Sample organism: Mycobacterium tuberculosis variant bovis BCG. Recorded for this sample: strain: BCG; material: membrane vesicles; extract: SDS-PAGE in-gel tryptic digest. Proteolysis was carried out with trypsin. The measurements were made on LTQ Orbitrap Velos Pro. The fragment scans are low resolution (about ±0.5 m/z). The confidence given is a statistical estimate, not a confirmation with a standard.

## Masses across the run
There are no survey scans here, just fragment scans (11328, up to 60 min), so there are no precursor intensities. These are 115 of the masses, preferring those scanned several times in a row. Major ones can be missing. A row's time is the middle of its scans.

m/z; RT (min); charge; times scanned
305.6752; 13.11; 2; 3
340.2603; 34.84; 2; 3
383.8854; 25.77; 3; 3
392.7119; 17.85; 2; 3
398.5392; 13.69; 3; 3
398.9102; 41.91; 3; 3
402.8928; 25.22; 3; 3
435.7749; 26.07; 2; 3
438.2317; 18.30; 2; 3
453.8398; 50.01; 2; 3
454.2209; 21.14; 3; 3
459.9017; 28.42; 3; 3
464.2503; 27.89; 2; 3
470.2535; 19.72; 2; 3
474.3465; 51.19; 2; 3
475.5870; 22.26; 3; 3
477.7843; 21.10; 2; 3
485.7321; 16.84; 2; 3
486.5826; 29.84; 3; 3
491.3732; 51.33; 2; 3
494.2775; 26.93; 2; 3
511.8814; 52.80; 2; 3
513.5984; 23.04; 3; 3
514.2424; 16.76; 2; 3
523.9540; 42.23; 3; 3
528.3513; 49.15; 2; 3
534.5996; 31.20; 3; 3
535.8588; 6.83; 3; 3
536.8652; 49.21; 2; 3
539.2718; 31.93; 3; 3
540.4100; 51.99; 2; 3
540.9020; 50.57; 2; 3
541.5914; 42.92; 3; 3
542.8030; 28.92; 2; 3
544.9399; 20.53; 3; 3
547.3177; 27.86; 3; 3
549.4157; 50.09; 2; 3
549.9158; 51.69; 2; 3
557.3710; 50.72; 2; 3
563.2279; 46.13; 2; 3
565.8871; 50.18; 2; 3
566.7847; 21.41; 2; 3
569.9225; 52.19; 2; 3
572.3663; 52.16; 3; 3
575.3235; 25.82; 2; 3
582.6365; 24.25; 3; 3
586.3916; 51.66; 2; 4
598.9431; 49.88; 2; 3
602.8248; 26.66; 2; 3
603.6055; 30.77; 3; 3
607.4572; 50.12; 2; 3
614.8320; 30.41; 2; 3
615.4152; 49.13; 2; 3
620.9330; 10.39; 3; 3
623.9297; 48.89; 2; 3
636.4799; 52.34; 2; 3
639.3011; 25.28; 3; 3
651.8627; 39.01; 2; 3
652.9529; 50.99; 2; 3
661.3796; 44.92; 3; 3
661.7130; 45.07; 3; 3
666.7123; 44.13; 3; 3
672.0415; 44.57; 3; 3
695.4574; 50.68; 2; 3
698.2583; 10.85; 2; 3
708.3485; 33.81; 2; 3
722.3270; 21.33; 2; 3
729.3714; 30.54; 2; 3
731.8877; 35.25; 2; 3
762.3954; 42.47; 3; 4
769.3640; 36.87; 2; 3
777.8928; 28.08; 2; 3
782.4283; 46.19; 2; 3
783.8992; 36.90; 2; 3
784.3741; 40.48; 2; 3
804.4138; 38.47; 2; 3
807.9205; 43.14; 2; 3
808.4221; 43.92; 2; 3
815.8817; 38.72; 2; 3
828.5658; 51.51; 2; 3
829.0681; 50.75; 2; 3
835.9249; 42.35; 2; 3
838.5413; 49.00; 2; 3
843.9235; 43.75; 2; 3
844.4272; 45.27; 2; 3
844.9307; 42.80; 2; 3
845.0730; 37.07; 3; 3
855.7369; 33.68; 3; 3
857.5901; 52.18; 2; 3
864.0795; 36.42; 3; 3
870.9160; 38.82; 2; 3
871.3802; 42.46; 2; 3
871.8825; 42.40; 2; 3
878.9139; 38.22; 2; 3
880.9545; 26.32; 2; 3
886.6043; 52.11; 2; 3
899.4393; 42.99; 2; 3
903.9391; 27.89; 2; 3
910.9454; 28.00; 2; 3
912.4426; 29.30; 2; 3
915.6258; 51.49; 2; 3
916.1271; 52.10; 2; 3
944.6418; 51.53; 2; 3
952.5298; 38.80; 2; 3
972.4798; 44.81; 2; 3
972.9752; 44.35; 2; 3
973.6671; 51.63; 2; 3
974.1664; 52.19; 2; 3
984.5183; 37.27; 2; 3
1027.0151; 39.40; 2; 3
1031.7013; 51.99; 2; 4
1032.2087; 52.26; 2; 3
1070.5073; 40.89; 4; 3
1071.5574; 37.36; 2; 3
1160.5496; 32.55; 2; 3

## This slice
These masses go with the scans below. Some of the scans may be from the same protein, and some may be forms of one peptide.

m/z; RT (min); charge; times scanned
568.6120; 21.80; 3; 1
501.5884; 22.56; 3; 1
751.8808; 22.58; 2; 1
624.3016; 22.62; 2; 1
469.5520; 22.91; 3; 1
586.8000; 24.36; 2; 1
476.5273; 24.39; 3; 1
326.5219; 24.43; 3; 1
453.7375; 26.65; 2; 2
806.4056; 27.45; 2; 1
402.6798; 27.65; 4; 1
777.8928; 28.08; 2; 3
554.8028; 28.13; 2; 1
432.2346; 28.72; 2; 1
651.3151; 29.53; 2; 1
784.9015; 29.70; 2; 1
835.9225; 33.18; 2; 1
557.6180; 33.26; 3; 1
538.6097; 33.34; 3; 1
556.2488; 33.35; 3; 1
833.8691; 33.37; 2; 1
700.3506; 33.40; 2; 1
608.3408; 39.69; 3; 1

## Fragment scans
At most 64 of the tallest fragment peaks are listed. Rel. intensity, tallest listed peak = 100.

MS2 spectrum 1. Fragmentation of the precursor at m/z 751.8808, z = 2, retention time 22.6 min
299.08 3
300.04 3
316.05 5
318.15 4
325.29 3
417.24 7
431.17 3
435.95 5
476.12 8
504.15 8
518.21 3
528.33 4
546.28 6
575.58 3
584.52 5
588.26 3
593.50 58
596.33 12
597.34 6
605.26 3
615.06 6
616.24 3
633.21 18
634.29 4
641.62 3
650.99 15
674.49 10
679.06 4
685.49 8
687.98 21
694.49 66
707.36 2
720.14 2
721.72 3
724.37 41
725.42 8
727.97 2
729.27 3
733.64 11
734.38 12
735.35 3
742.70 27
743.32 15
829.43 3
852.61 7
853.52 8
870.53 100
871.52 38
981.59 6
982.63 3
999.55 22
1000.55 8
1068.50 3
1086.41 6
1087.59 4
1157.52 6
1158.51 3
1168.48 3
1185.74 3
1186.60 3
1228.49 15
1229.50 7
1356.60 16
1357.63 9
Leading candidate: DSDWEPVKEAAKK (prob. 0.99)
Fragment annotation: {"b3-H2O+": 300.04, "b3+": 318.15, "y4+": 417.24, "a4+": 476.12, "b4+": 504.15, "y5-H2O+": 528.33, "y5+": 546.28, "y10++": 593.50, "a5+": 605.26, "b5+": 633.21, "b5+ isotope": 634.29, "y11++": 650.99, "y6+": 674.49, "y12++": 694.49, "p-H2O++": 742.70, "b7+": 829.43, "y8-NH3+": 853.52, "y8+": 870.53, "y8+ isotope": 871.52, "y9-H2O+": 981.59, "y9+": 999.55, "y9+ isotope": 1000.55, "b9-H2O+": 1068.50, "b9+": 1086.41, "b9+ isotope": 1087.59, "b10+": 1157.52, "b10+ isotope": 1158.51, "y10+": 1185.74, "b11+": 1228.49, "b11+ isotope": 1229.50, "b12+": 1356.60, "b12+ isotope": 1357.63}

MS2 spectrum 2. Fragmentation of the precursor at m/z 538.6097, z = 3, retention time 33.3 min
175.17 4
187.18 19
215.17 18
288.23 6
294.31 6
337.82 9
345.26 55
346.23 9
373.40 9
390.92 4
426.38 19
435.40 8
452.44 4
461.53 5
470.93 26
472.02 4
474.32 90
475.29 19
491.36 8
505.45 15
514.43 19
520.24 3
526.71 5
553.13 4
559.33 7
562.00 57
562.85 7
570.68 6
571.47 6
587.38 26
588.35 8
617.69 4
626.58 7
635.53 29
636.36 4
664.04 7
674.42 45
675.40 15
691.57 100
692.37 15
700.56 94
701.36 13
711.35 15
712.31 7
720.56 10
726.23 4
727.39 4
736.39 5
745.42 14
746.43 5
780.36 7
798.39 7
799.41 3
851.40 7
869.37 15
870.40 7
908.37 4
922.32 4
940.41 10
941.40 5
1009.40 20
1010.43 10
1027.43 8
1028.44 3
Leading candidate: TIFEGYSAASIEGIR (prob. 0.99)
Fragment annotation: {"y1+": 175.17, "a2+": 187.18, "b2+": 215.17, "y2+": 288.23, "y5++": 294.31, "y6++": 337.82, "y3+": 345.26, "y7++": 373.40, "b8-H2O++": 426.38, "b8++": 435.40, "y9++": 452.44, "b9++": 470.93, "y4+": 474.32, "y4+ isotope": 475.29, "b4+": 491.36, "b10-H2O++": 505.45, "b10++": 514.43, "b11-H2O++ or y11++": 562.00, "y5+": 587.38, "y5+ isotope": 588.35, "b12++": 635.53, "b13++": 664.04, "y6+": 674.42, "y6+ isotope": 675.40, "y13-H2O++": 691.57, "y13++": 700.56, "b6+": 711.35, "b6+ isotope": 712.31, "b14++": 720.56, "y7-H2O+": 727.39, "y7+": 745.42, "y7+ isotope": 746.43, "b7-H2O+": 780.36, "b7+": 798.39, "b8-H2O+": 851.40, "b8+": 869.37, "b8+ isotope": 870.40, "b9+": 940.41, "b9+ isotope": 941.40, "b10+": 1027.43, "b10+ isotope": 1028.44}

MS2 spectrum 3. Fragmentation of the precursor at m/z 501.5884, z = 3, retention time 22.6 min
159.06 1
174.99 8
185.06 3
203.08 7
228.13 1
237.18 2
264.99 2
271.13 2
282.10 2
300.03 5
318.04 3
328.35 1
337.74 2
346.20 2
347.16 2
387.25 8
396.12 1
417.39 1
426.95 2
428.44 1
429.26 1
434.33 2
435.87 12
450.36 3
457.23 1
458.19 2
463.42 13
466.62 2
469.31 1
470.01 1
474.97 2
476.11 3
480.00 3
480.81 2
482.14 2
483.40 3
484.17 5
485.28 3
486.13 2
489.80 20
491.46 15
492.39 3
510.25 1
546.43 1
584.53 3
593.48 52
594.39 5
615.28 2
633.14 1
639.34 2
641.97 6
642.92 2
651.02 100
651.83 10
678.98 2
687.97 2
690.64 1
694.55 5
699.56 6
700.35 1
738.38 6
The same neutral mass as scan 1, at another charge and at about the same time. Recurring here: that scan's b3+, y10++, y11++ and y12++.
Leading candidate: DSDWEPVKEAAKK (prob. 0.99)
Fragment annotation: {"a2+": 174.99, "b2-H2O+": 185.06, "b2+": 203.08, "b3-H2O+": 300.03, "b3+": 318.04, "y6++": 337.74, "y7++": 387.25, "y8++": 435.87, "y12+++": 463.42, "y9-H2O++": 491.46, "y10++": 593.48, "y11++": 651.02, "y12++": 694.55}

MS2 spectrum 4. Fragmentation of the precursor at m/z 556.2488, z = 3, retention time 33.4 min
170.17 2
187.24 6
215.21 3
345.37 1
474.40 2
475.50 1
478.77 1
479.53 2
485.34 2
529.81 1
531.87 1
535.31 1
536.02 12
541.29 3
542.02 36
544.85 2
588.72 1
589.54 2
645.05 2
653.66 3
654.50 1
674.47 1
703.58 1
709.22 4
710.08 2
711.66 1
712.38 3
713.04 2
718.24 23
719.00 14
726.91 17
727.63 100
Leading candidate: unknown

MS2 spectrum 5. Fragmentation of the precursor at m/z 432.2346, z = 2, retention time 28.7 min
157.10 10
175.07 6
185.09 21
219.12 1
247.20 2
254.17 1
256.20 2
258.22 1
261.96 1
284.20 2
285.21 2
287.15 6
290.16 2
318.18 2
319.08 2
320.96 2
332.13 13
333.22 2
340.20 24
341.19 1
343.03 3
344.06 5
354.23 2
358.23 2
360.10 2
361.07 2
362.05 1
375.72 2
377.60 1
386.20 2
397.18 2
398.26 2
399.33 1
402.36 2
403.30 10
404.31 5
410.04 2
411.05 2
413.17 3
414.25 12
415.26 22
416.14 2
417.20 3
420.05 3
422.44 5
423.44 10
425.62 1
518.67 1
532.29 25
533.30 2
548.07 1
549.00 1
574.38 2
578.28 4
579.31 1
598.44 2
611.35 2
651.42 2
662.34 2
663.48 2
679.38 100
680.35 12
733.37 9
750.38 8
Leading candidate: LAFVE(me)DR (prob. 0.90)
Fragment annotation: {"a2+ or y1-H2O+": 157.10, "y1+": 175.07, "b2+": 185.09, "y2+": 290.16, "b3+": 332.13, "y5++": 340.20, "a4+": 403.30, "b4-H2O+": 413.17, "b4-NH3+": 414.25, "y3-H2O+": 415.26, "p-H2O++": 423.44, "y4+": 532.29, "y4+ isotope": 533.30, "y5-NH3+": 662.34, "y5+": 679.38, "y5+ isotope": 680.35, "y6-NH3+": 733.37, "y6+": 750.38}

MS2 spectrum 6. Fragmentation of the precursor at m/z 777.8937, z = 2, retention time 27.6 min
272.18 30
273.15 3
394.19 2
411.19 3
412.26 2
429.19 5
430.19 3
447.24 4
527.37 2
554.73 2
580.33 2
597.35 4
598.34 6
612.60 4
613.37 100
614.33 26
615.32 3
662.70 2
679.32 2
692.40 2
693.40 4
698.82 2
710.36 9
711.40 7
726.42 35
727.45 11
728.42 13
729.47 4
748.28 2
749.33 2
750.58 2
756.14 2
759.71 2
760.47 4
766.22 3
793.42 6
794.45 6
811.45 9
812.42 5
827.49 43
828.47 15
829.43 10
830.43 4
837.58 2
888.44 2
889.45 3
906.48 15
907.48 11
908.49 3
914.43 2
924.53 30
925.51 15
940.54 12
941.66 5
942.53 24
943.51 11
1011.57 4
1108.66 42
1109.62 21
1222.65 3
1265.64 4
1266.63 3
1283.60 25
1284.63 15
Leading candidate: SASSNPALTLPEDPR (prob. 0.99)
Fragment annotation: {"y2+": 272.18, "b5-H2O+": 429.19, "b5+": 447.24, "b7-H2O+": 597.35, "b7-NH3+": 598.34, "y5+": 613.37, "y5+ isotope": 614.33, "b7+": 615.32, "y13++": 698.82, "b8-H2O+": 710.36, "y6+": 726.42, "y6+ isotope": 727.45, "b8+": 728.42, "b8+ isotope": 729.47, "b9-H2O+": 811.45, "y7+": 827.49, "y7+ isotope": 828.47, "b10-H2O+": 924.53, "y8+": 940.54, "y8+ isotope": 941.66, "b10+": 942.53, "b10+ isotope": 943.51, "y10+": 1108.66, "y10+ isotope": 1109.62, "y11+": 1222.65, "b13-H2O+": 1265.64, "b13+": 1283.60, "b13+ isotope": 1284.63}

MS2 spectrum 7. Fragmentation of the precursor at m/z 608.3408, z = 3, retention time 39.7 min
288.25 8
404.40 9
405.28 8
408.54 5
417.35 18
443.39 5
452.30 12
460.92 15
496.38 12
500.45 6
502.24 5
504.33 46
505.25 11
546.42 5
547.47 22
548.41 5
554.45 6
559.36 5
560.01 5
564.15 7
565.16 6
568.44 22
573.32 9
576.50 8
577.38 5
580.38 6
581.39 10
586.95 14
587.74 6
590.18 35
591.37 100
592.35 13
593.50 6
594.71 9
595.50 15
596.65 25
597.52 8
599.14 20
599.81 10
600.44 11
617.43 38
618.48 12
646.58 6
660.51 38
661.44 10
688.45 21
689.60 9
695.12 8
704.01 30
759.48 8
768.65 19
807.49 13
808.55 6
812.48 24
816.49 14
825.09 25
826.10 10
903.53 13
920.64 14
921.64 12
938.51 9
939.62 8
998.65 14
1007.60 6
Leading candidate: PREIPDVISQALSELR (prob. 0.99)
Fragment annotation: {"y2+": 288.25, "b7++": 404.40, "y3+": 417.35, "y8-H2O++": 443.39, "b8++": 460.92, "b4+": 496.38, "y4+": 504.33, "y4+ isotope": 505.25, "b10-H2O++": 559.36, "b10++": 568.44, "y5+": 617.43, "y5+ isotope": 618.48, "b12++": 660.51, "y6+": 688.45, "y6+ isotope": 689.60, "b13-H2O++": 695.12, "b13++": 704.01, "b14-H2O++": 759.48, "b14++": 768.65, "b7+": 807.49, "b7+ isotope": 808.55, "y7+": 816.49, "b15++": 825.09, "y8+": 903.53, "b8+": 920.64, "y9-H2O+": 998.65, "b9+": 1007.60}

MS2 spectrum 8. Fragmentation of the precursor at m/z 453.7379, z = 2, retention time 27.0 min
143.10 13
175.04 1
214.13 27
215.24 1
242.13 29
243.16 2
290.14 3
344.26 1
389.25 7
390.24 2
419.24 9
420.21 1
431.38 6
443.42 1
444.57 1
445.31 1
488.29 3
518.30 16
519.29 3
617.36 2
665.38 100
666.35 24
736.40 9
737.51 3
Leading candidate: (cam)-LAFVEDR (prob. 0.85); or something else (prob. 0.15)
Fragment annotation: {"a1+": 143.10, "a2+": 214.13, "b2+": 242.13, "y2+": 290.14, "b3+": 389.25, "b3+ isotope": 390.24, "y3+": 419.24, "y3+ isotope": 420.21, "b4+": 488.29, "y4+": 518.30, "y4+ isotope": 519.29, "b5+": 617.36, "y5+": 665.38, "y5+ isotope": 666.35, "y6+": 736.40, "y6+ isotope": 737.51}

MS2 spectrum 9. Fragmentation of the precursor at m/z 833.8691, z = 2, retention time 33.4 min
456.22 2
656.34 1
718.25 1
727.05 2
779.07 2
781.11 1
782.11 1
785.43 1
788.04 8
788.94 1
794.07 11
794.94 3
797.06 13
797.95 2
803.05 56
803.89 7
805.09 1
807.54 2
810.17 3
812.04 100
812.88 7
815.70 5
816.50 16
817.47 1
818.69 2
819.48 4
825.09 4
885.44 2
Leading candidate: TIFEGYSAASIEGIR plus an iron(III) ion in place of three protons (+52.911 Da), site not determined (prob. 0.40); or something else (prob. 0.60)
Fragment annotation: {"y13++": 727.05, "y8+": 816.50, "y8+ isotope": 817.47, "p-H2O++": 825.09}

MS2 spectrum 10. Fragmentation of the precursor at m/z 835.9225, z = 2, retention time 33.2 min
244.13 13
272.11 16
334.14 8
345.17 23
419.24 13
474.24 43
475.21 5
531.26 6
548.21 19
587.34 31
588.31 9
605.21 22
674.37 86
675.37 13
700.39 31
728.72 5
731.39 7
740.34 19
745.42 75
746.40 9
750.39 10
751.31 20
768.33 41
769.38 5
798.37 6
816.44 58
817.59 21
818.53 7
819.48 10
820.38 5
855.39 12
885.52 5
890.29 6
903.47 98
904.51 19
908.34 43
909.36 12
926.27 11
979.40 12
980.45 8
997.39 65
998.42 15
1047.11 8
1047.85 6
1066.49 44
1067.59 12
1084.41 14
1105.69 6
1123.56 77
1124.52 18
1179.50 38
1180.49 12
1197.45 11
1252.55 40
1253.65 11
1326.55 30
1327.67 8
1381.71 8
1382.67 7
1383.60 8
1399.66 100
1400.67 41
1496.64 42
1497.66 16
Relative to scan 2, the neutral mass is about 57.02 Da heavier. The peaks in common include that scan's y3+, y4+, y5+, y6+, y7+ and y13++. Moved by the same mass: scan 2's b2+ to 272.11, b4+ to 548.21, b6+ to 768.33, b7+ to 855.39, b8+ to 926.27.
Leading candidate: (cam)-TIFEGYSAASIEGIR (prob. 0.65); or something else (prob. 0.35)
Fragment annotation: {"a2+": 244.13, "b2+": 272.11, "y3+": 345.17, "b3+": 419.24, "y4+": 474.24, "y4+ isotope": 475.21, "b4-NH3+": 531.26, "b4+": 548.21, "y5+": 587.34, "y5+ isotope": 588.31, "b5+": 605.21, "y6+": 674.37, "y6+ isotope": 675.37, "y13++": 700.39, "a6+": 740.34, "y7+": 745.42, "y7+ isotope": 746.40, "b6-H2O+": 750.39, "b6-NH3+": 751.31, "b6+": 768.33, "b6+ isotope": 769.38, "y8-H2O+": 798.37, "y8+": 816.44, "y8+ isotope": 817.59, "b7+": 855.39, "y9-H2O+": 885.52, "y9+": 903.47, "y9+ isotope": 904.51, "b8-H2O+": 908.34, "b8-H2O+ isotope": 909.36, "b8+": 926.27, "b9-H2O+": 979.40, "b9+": 997.39, "b9+ isotope": 998.42, "y10+": 1066.49, "y10+ isotope": 1067.59, "b10+": 1084.41, "y11-H2O+": 1105.69, "y11+": 1123.56, "y11+ isotope": 1124.52, "b11-H2O+": 1179.50, "b11-H2O+ isotope": 1180.49, "b11+": 1197.45, "y12+": 1252.55, "y12+ isotope": 1253.65, "b12+": 1326.55, "b12+ isotope": 1327.67, "y13-H2O+": 1381.71, "b13+": 1383.60, "y13+": 1399.66, "y13+ isotope": 1400.67, "b14+": 1496.64, "b14+ isotope": 1497.66}

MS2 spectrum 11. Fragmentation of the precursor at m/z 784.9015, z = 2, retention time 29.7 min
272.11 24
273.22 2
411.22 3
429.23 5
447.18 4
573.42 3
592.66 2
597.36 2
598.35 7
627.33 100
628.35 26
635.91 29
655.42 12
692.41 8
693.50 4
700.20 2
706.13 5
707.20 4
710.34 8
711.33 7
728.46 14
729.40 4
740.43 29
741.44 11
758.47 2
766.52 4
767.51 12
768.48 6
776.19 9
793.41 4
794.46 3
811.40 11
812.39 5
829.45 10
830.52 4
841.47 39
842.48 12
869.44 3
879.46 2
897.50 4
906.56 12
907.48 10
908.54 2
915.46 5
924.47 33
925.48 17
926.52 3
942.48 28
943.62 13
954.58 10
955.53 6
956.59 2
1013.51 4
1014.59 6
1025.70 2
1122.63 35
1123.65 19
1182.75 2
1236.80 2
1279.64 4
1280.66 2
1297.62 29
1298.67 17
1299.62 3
Relative to scan 6, the neutral mass is about 14.02 Da heavier. Shared peaks include that scan's b5+, b8+, b10+ and y2+. Shifted by that mass: that scan's b13+ to 1297.62, y5+ to 627.33, y6+ to 740.43, y7+ to 841.47, y8+ to 954.58.
Leading candidate: SASSNPALTLPE(me)DPR (prob. 0.80); or SASSNPALTLPED(me)PR (prob. 0.05)
The doubt is over which residue is modified.
Fragment annotation, taking the likeliest candidate: {"y2+": 272.11, "b5-H2O+": 429.23, "b5+": 447.18, "b7-H2O+": 597.36, "b7-NH3+": 598.35, "y5+": 627.33, "y5+ isotope": 628.35, "b8-H2O+": 710.34, "b8+": 728.46, "b8+ isotope": 729.40, "y6+": 740.43, "p-H2O++": 776.19, "b9-H2O+": 811.40, "b9+": 829.45, "b9+ isotope": 830.52, "y7+": 841.47, "y7+ isotope": 842.48, "b10-H2O+": 924.47, "b10+": 942.48, "b10+ isotope": 943.62, "y8+": 954.58, "y8+ isotope": 955.53, "y9+": 1025.70, "y10+": 1122.63, "y10+ isotope": 1123.65, "b12+": 1182.75, "y11+": 1236.80, "b13-H2O+": 1279.64, "b13+": 1297.62, "b13+ isotope": 1298.67}

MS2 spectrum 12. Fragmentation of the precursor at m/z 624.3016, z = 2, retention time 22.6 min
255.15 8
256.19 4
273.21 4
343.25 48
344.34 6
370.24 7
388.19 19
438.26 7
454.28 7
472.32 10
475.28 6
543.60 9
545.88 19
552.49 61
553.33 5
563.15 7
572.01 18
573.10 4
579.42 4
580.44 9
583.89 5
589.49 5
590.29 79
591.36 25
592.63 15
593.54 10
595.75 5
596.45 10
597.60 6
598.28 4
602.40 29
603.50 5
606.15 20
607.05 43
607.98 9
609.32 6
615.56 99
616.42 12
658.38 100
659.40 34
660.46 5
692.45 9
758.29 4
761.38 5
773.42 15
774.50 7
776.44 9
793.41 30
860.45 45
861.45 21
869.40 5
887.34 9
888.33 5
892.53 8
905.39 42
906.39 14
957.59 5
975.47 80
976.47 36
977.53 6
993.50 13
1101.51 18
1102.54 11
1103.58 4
Leading candidate: GSKDSDWEPVK (prob. 0.99)
Fragment annotation: {"b3-H2O+": 255.15, "b3+": 273.21, "y3+": 343.25, "b4-H2O+": 370.24, "b4+": 388.19, "y4-H2O+": 454.28, "y4+": 472.32, "b5+": 475.28, "y9++": 552.49, "b6+": 590.29, "b6+ isotope": 591.36, "y10++": 595.75, "p-H2O++": 615.56, "y5+": 658.38, "y5+ isotope": 659.40, "b7-H2O+": 758.29, "y6+": 773.42, "y6+ isotope": 774.50, "b7+": 776.44, "y7+": 860.45, "y7+ isotope": 861.45, "b8-H2O+": 887.34, "b8+": 905.39, "b8+ isotope": 906.39, "y8-H2O+": 957.59, "y8+": 975.47, "y8+ isotope": 976.47, "b10+": 1101.51, "b10+ isotope": 1102.54}

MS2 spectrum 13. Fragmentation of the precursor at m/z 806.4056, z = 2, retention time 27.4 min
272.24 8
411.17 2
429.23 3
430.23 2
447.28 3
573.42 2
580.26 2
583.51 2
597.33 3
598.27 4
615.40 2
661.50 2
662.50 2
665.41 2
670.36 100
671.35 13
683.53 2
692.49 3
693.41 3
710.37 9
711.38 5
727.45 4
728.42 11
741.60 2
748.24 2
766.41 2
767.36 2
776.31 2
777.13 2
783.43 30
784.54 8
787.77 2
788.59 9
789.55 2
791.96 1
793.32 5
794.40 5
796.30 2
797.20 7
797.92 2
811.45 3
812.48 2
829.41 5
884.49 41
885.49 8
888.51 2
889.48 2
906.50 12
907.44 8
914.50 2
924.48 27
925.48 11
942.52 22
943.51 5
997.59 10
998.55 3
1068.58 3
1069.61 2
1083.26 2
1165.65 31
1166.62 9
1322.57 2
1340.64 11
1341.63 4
Leading candidate: SASSNPALTLPE(cam)DPR (prob. 0.45); or SASSNPALTLPED(cam)PR (prob. 0.30); or something else (prob. 0.25)
The doubt is over which residue is modified.
Fragment annotation, taking the likeliest candidate: {"y2+": 272.24, "b5-H2O+": 429.23, "b5+": 447.28, "b7-H2O+": 597.33, "b7-NH3+": 598.27, "y5+": 670.36, "y5+ isotope": 671.35, "b8-H2O+": 710.37, "y13++": 727.45, "b8+": 728.42, "y6+": 783.43, "y6+ isotope": 784.54, "b9-H2O+": 811.45, "b9+": 829.41, "y7+": 884.49, "y7+ isotope": 885.49, "b10-H2O+": 924.48, "b10+": 942.52, "b10+ isotope": 943.51, "y8+": 997.59, "y8+ isotope": 998.55, "y9+": 1068.58, "y9+ isotope": 1069.61, "y10+": 1165.65, "y10+ isotope": 1166.62, "b13-H2O+": 1322.57, "b13+": 1340.64, "b13+ isotope": 1341.63}

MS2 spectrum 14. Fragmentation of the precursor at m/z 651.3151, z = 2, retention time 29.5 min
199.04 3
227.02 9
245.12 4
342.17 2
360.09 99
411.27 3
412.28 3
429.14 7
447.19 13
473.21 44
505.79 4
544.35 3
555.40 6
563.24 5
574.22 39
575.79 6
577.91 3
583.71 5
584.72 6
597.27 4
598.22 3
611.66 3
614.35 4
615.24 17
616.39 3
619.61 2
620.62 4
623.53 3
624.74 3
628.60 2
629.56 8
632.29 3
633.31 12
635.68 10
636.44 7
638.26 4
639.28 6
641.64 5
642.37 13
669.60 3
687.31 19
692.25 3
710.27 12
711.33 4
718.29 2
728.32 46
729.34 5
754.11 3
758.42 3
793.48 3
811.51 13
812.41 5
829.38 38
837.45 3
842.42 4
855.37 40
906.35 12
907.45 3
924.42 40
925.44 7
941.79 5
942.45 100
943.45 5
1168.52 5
Compared with scan 6, this peptide measures about 253.16 Da lighter. Shared peaks include scan 6's b5+, b7+, b8+ and b10+. Moved by the same mass: that scan's y5+ to 360.09 (y3+ here), y6+ to 473.21 (y4+ here), y7+ to 574.22 (y5+ here), y8+ to 687.31 (y6+ here), y10+ to 855.37 (y8+ here).
Leading candidate: SASSNPALTLPED (prob. 0.99)
Fragment annotation: {"y2-H2O+": 245.12, "y3-H2O+": 342.17, "y3+": 360.09, "b5-H2O+": 429.14, "b5+": 447.19, "y4+": 473.21, "b6+": 544.35, "y5+": 574.22, "b7-H2O+": 597.27, "b7+": 615.24, "b7+ isotope": 616.39, "p-H2O++": 642.37, "y6+": 687.31, "b8-H2O+": 710.27, "b8+": 728.32, "b8+ isotope": 729.34, "y7+": 758.42, "b9+": 829.38, "y8-H2O+": 837.45, "y8+": 855.37, "b10-H2O+": 924.42, "b10+": 942.45, "b10+ isotope": 943.45, "b12+": 1168.52}

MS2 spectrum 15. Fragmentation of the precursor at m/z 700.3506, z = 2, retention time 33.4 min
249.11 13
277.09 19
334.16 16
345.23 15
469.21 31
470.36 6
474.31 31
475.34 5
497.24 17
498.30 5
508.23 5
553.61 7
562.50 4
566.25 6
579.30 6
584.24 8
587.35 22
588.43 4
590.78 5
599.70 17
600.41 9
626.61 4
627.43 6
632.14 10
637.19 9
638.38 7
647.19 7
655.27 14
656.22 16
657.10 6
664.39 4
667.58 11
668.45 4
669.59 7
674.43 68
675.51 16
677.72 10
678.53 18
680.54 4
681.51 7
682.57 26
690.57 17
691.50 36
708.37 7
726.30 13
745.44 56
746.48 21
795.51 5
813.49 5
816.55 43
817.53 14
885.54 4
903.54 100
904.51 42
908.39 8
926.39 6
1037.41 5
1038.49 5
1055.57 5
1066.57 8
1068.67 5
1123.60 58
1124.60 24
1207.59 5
Against scan 2, this peptide measures about 214.12 Da lighter. Shared peaks include that scan's y3+, y4+, y5+, y6+ and y7+. Shifted by that mass: that scan's b4+ to 277.09 (b2+ here), b6+ to 497.24 (b4+ here), b7+ to 584.24 (b5+ here), b8+ to 655.27 (b6+ here), b9+ to 726.30 (b7+ here).
Leading candidate: FEGYSAASIEGIR (prob. 0.99)
Fragment annotation: {"a2+": 249.11, "b2+": 277.09, "b3+": 334.16, "y3+": 345.23, "a4+": 469.21, "y4+": 474.31, "y4+ isotope": 475.34, "b4+": 497.24, "b4+ isotope": 498.30, "y11++": 562.50, "b5-H2O+": 566.25, "b5+": 584.24, "y5+": 587.35, "y5+ isotope": 588.43, "b6-H2O+": 637.19, "b6+": 655.27, "y6+": 674.43, "y6+ isotope": 675.51, "p-H2O++": 691.50, "b7-H2O+": 708.37, "b7+": 726.30, "y7+": 745.44, "y7+ isotope": 746.48, "b8+": 813.49, "y8+": 816.55, "y8+ isotope": 817.53, "y9-H2O+": 885.54, "y9+": 903.54, "y9+ isotope": 904.51, "b9-H2O+": 908.39, "b9+": 926.39, "b10-H2O+": 1037.41, "b10-NH3+": 1038.49, "b10+": 1055.57, "y10+": 1066.57, "y11+": 1123.60, "y11+ isotope": 1124.60, "b12-H2O+": 1207.59}

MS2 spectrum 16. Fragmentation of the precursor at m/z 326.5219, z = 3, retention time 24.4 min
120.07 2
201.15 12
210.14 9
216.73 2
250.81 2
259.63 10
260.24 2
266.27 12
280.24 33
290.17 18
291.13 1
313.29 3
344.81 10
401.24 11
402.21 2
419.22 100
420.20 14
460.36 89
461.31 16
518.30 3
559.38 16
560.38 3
Against scan 8, the neutral mass is about 71.08 Da heavier. Shared peaks include that scan's y2+, y3+ and y4+. Moved by the same mass: that scan's b2+ to 313.29 (b3+ here), b3+ to 460.36 (b4+ here), b4+ to 559.38 (b5+ here).
Leading candidate: KLAFVEDR (prob. 0.90)
Fragment annotation: {"imm F": 120.07, "y3++": 210.14, "y4-H2O++": 250.81, "y4++": 259.63, "b5++": 280.24, "y2+": 290.17, "b3+": 313.29, "b6++": 344.81, "y3-H2O+": 401.24, "y3+": 419.22, "y3+ isotope": 420.20, "b4+": 460.36, "b4+ isotope": 461.31, "y4+": 518.30, "b5+": 559.38, "b5+ isotope": 560.38}

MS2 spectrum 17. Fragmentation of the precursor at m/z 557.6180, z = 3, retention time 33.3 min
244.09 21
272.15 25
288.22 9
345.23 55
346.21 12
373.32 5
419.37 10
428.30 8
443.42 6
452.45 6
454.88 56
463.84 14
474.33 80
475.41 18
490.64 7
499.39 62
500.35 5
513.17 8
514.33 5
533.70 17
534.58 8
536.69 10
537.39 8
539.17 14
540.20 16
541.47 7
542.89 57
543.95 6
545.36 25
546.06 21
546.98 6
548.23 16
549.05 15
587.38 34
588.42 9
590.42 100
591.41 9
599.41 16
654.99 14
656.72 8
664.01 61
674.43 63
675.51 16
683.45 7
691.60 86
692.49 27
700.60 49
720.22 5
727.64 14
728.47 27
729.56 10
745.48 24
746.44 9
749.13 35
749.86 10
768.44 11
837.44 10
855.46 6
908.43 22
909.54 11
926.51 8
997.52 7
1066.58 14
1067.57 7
Leading candidate: (cam)-TIFEGYSAASIEGIR (prob. 0.35); or something else (prob. 0.65)
Fragment annotation: {"a2+": 244.09, "b2+": 272.15, "y2+": 288.22, "y3+": 345.23, "y7++": 373.32, "b7-H2O++ or b3+": 419.37, "b7++": 428.30, "y9-H2O++": 443.42, "y9++": 452.45, "b8-H2O++": 454.88, "b8++": 463.84, "y4+": 474.33, "y4+ isotope": 475.41, "b9++": 499.39, "y10++ or b10-H2O++": 533.70, "b10++": 542.89, "b4+": 548.23, "y5+": 587.38, "y5+ isotope": 588.42, "b11-H2O++": 590.42, "b11++": 599.41, "b12-H2O++": 654.99, "b12++": 664.01, "y6+": 674.43, "y6+ isotope": 675.51, "b13-H2O++": 683.45, "y13++": 700.60, "y7+": 745.48, "y7+ isotope": 746.44, "b14++": 749.13, "b6+": 768.44, "b7-H2O+": 837.44, "b7+": 855.46, "b8-H2O+": 908.43, "b8-H2O+ isotope": 909.54, "b8+": 926.51, "b9+": 997.52, "y10+": 1066.58, "y10+ isotope": 1067.57}

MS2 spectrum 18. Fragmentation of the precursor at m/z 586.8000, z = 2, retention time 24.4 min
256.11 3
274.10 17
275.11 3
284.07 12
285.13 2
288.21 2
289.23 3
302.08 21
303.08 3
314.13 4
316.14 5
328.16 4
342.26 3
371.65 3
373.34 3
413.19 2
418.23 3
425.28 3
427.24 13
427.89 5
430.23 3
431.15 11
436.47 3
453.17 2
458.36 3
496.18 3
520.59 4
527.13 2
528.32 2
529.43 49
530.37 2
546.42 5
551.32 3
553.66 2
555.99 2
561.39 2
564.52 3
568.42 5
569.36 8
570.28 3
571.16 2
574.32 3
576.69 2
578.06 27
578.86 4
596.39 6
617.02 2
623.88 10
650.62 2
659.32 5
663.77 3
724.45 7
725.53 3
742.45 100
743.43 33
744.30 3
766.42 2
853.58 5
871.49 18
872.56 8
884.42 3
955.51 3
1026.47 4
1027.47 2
Leading candidate: DWEPVKEAAK (prob. 0.99)
Fragment annotation: {"a2+": 274.10, "b2-H2O+": 284.07, "y3+": 289.23, "b2+": 302.08, "b3-H2O+": 413.19, "y4+": 418.23, "y8-H2O++": 427.24, "b3+": 431.15, "y9++": 529.43, "y5+": 546.42, "p-H2O++": 578.06, "y7-H2O+": 724.45, "y7-H2O+ isotope": 725.53, "y7+": 742.45, "y7+ isotope": 743.43, "y8-H2O+": 853.58, "y8+": 871.49, "y8+ isotope": 872.56, "b7+": 884.42, "b8+": 955.51, "b9+": 1026.47, "b9+ isotope": 1027.47}

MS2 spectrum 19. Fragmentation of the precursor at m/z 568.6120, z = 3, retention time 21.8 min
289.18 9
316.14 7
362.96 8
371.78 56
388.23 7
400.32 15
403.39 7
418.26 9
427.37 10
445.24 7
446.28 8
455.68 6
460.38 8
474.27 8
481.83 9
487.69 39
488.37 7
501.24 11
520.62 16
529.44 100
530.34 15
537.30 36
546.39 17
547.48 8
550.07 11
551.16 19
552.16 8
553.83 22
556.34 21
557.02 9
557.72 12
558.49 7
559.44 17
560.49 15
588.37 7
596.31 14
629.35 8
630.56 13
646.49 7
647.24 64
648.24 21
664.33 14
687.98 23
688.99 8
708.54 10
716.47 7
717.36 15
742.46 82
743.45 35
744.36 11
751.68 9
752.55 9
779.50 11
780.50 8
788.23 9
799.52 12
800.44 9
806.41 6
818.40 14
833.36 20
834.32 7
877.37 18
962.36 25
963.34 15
Leading candidate: (cam)-GSKDSDWEPVKEAAK (prob. 0.50); or GSK(cam)DSDWEPVKEAAK (prob. 0.15); or GSKD(cam)SDWEPVKEAAK (prob. 0.05); or something else (prob. 0.30)
The doubt is over which residue is modified.
Fragment annotation, taking the likeliest candidate: {"y3+": 289.18, "y7++": 371.78, "y4+": 418.26, "b4+": 445.24, "b8++": 481.83, "y9++": 529.44, "y5+": 546.39, "y5+ isotope": 547.48, "b6-H2O+": 629.35, "y11++": 630.56, "b6+": 647.24, "b6+ isotope": 648.24, "y12++": 687.98, "b12++": 708.54, "y7+": 742.46, "y7+ isotope": 743.45, "b14++": 779.50, "b7+": 833.36, "b7+ isotope": 834.32, "b8+": 962.36, "b8+ isotope": 963.34}

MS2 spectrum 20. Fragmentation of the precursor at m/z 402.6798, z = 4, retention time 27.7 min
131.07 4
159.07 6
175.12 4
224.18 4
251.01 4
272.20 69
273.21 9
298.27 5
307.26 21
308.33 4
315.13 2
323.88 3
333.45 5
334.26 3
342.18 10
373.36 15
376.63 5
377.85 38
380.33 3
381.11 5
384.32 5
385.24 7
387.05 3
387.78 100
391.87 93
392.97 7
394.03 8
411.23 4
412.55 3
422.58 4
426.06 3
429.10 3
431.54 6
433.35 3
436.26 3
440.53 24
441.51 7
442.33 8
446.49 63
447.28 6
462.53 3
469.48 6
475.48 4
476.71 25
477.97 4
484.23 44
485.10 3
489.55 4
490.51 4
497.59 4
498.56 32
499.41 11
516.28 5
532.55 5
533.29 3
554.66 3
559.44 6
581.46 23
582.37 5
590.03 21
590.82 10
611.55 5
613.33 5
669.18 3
Leading candidate: no confident match

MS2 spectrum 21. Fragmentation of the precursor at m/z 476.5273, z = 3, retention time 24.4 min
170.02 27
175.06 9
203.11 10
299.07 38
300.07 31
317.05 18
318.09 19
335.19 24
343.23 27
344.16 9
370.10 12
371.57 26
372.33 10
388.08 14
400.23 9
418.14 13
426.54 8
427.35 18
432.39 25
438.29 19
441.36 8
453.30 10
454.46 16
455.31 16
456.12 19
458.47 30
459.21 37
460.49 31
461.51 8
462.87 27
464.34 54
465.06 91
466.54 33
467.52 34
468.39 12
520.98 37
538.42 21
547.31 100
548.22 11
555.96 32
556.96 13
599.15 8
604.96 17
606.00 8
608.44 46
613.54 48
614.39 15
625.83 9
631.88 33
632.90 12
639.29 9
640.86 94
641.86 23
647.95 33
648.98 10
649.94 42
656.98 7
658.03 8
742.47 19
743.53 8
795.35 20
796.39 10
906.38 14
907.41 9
Compared with scan 3, this peptide measures about 75.18 Da lighter. Recurring here: scan 3's b2+ and b3+. Shifted by that mass, divided by the ion's charge: scan 3's y10++ to 555.96 (y9++ here), y11++ to 613.54 (y10++ here), y12++ to 656.98 (y11++ here).
Leading candidate: DSDWEPVKEAAK plus an iron(III) ion in place of three protons (+52.911 Da), site not determined (prob. 0.90)
Fragment annotation: {"a2+": 175.06, "b2+": 203.11, "b3+": 318.09, "y8++": 462.87, "y9++": 555.96, "y5+": 599.15, "y10++": 613.54, "y11++": 656.98, "y7+": 795.35, "y7+ isotope": 796.39}

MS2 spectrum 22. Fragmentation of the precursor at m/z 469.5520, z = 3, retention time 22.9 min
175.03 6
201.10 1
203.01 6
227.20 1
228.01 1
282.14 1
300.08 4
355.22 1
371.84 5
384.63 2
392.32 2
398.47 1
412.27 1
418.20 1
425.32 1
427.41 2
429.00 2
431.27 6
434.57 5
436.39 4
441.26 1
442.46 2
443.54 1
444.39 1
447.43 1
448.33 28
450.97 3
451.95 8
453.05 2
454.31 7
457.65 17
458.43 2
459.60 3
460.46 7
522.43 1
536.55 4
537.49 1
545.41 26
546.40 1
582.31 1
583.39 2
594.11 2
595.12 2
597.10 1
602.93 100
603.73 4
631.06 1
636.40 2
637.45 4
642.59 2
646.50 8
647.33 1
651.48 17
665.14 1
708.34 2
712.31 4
Relative to scan 21, this peptide measures about 20.93 Da lighter. Recurring here: scan 21's b2+. Shifted by that mass, divided by the ion's charge: that scan's y9++ to 545.41, y10++ to 602.93, y11++ to 646.50.
Leading candidate: DSDW(diox)EPVKEAAK (prob. 0.90)
Fragment annotation: {"a2+": 175.03, "b2+": 203.01, "b3-H2O+": 300.08, "y7++": 371.84, "y8++": 436.39, "y9++": 545.41, "y10++": 602.93, "y11++": 646.50}

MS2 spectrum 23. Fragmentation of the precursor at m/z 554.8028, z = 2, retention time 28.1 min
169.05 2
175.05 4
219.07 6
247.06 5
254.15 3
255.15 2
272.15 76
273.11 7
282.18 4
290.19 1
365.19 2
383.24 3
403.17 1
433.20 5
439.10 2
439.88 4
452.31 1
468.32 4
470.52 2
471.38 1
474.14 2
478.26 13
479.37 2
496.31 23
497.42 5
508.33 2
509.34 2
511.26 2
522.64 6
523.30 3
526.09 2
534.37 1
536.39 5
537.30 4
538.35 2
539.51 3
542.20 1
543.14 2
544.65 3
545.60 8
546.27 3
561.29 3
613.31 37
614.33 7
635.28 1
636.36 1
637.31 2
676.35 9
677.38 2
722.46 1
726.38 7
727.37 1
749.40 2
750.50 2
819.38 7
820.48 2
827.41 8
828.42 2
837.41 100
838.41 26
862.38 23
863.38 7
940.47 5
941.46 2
Compared with scan 6, this peptide measures about 446.18 Da lighter. The peaks in common include scan 6's y2+, y5+, y6+, y7+ and y8+. Moved by the same mass: scan 6's b8+ to 282.18 (b3+ here), b10+ to 496.31 (b5+ here), b13+ to 837.41 (b8+ here).
Leading candidate: PALTLPEDPR (prob. 0.99)
Fragment annotation: {"y1+": 175.05, "y2+": 272.15, "b3+": 282.18, "b4-H2O+": 365.19, "b4+": 383.24, "a5+": 468.32, "b5-H2O+": 478.26, "b5-H2O+ isotope": 479.37, "b5+": 496.31, "b5+ isotope": 497.42, "y5+": 613.31, "y5+ isotope": 614.33, "y6+": 726.38, "y6+ isotope": 727.37, "b8-H2O+": 819.38, "b8-H2O+ isotope": 820.48, "y7+": 827.41, "y7+ isotope": 828.42, "b8+": 837.41, "b8+ isotope": 838.41, "y8+": 940.47, "y8+ isotope": 941.46}

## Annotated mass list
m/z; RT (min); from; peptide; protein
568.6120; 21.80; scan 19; (cam)-GSKDSDWEPVKEAAK (only a guess); enc, if the peptide is right
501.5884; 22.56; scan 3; DSDWEPVKEAAKK; enc
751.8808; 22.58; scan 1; DSDWEPVKEAAKK; enc
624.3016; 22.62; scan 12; GSKDSDWEPVK; enc
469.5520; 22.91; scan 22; DSDW(diox)EPVKEAAK; enc
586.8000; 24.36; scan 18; DWEPVKEAAK; enc
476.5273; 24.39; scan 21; DSDWEPVKEAAK + an iron(III) ion in place of three protons (+52.911 Da) (site open); enc
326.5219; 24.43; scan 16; KLAFVEDR; enc
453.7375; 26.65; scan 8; (cam)-LAFVEDR; enc
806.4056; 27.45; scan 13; SASSNPALTLPE(cam)DPR (only a guess); enc, if the peptide is right
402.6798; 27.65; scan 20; not assigned; -
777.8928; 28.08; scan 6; SASSNPALTLPEDPR; enc
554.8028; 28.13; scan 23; PALTLPEDPR; enc
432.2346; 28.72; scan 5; LAFVE(me)DR; enc
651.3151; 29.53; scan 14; SASSNPALTLPED; enc
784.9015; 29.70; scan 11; SASSNPALTLPE(me)DPR (site uncertain); enc
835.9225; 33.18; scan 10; (cam)-TIFEGYSAASIEGIR (uncertain); enc, if the peptide is right
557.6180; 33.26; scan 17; (cam)-TIFEGYSAASIEGIR (only a guess); enc, if the peptide is right
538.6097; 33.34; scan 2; TIFEGYSAASIEGIR; enc
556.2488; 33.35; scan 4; not assigned; -
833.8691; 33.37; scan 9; TIFEGYSAASIEGIR and an iron(III) ion in place of three protons (+52.911 Da), position not fixed by the fragments (only a guess); enc, if the peptide is right
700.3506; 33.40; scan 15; FEGYSAASIEGIR; enc
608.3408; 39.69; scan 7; PREIPDVISQALSELR; enc

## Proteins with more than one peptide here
- Scans 1, 2, 3, 5, 6, 7, 8, 11, 12, 14, 15, 16, 18, 21, 22 and 23: 12 peptides of Type 1 encapsulin shell protein (enc, I6WZG6). These scans cover residues 95-161 of its 265 residues. Scans 9, 10, 13, 17 and 19 may belong here too.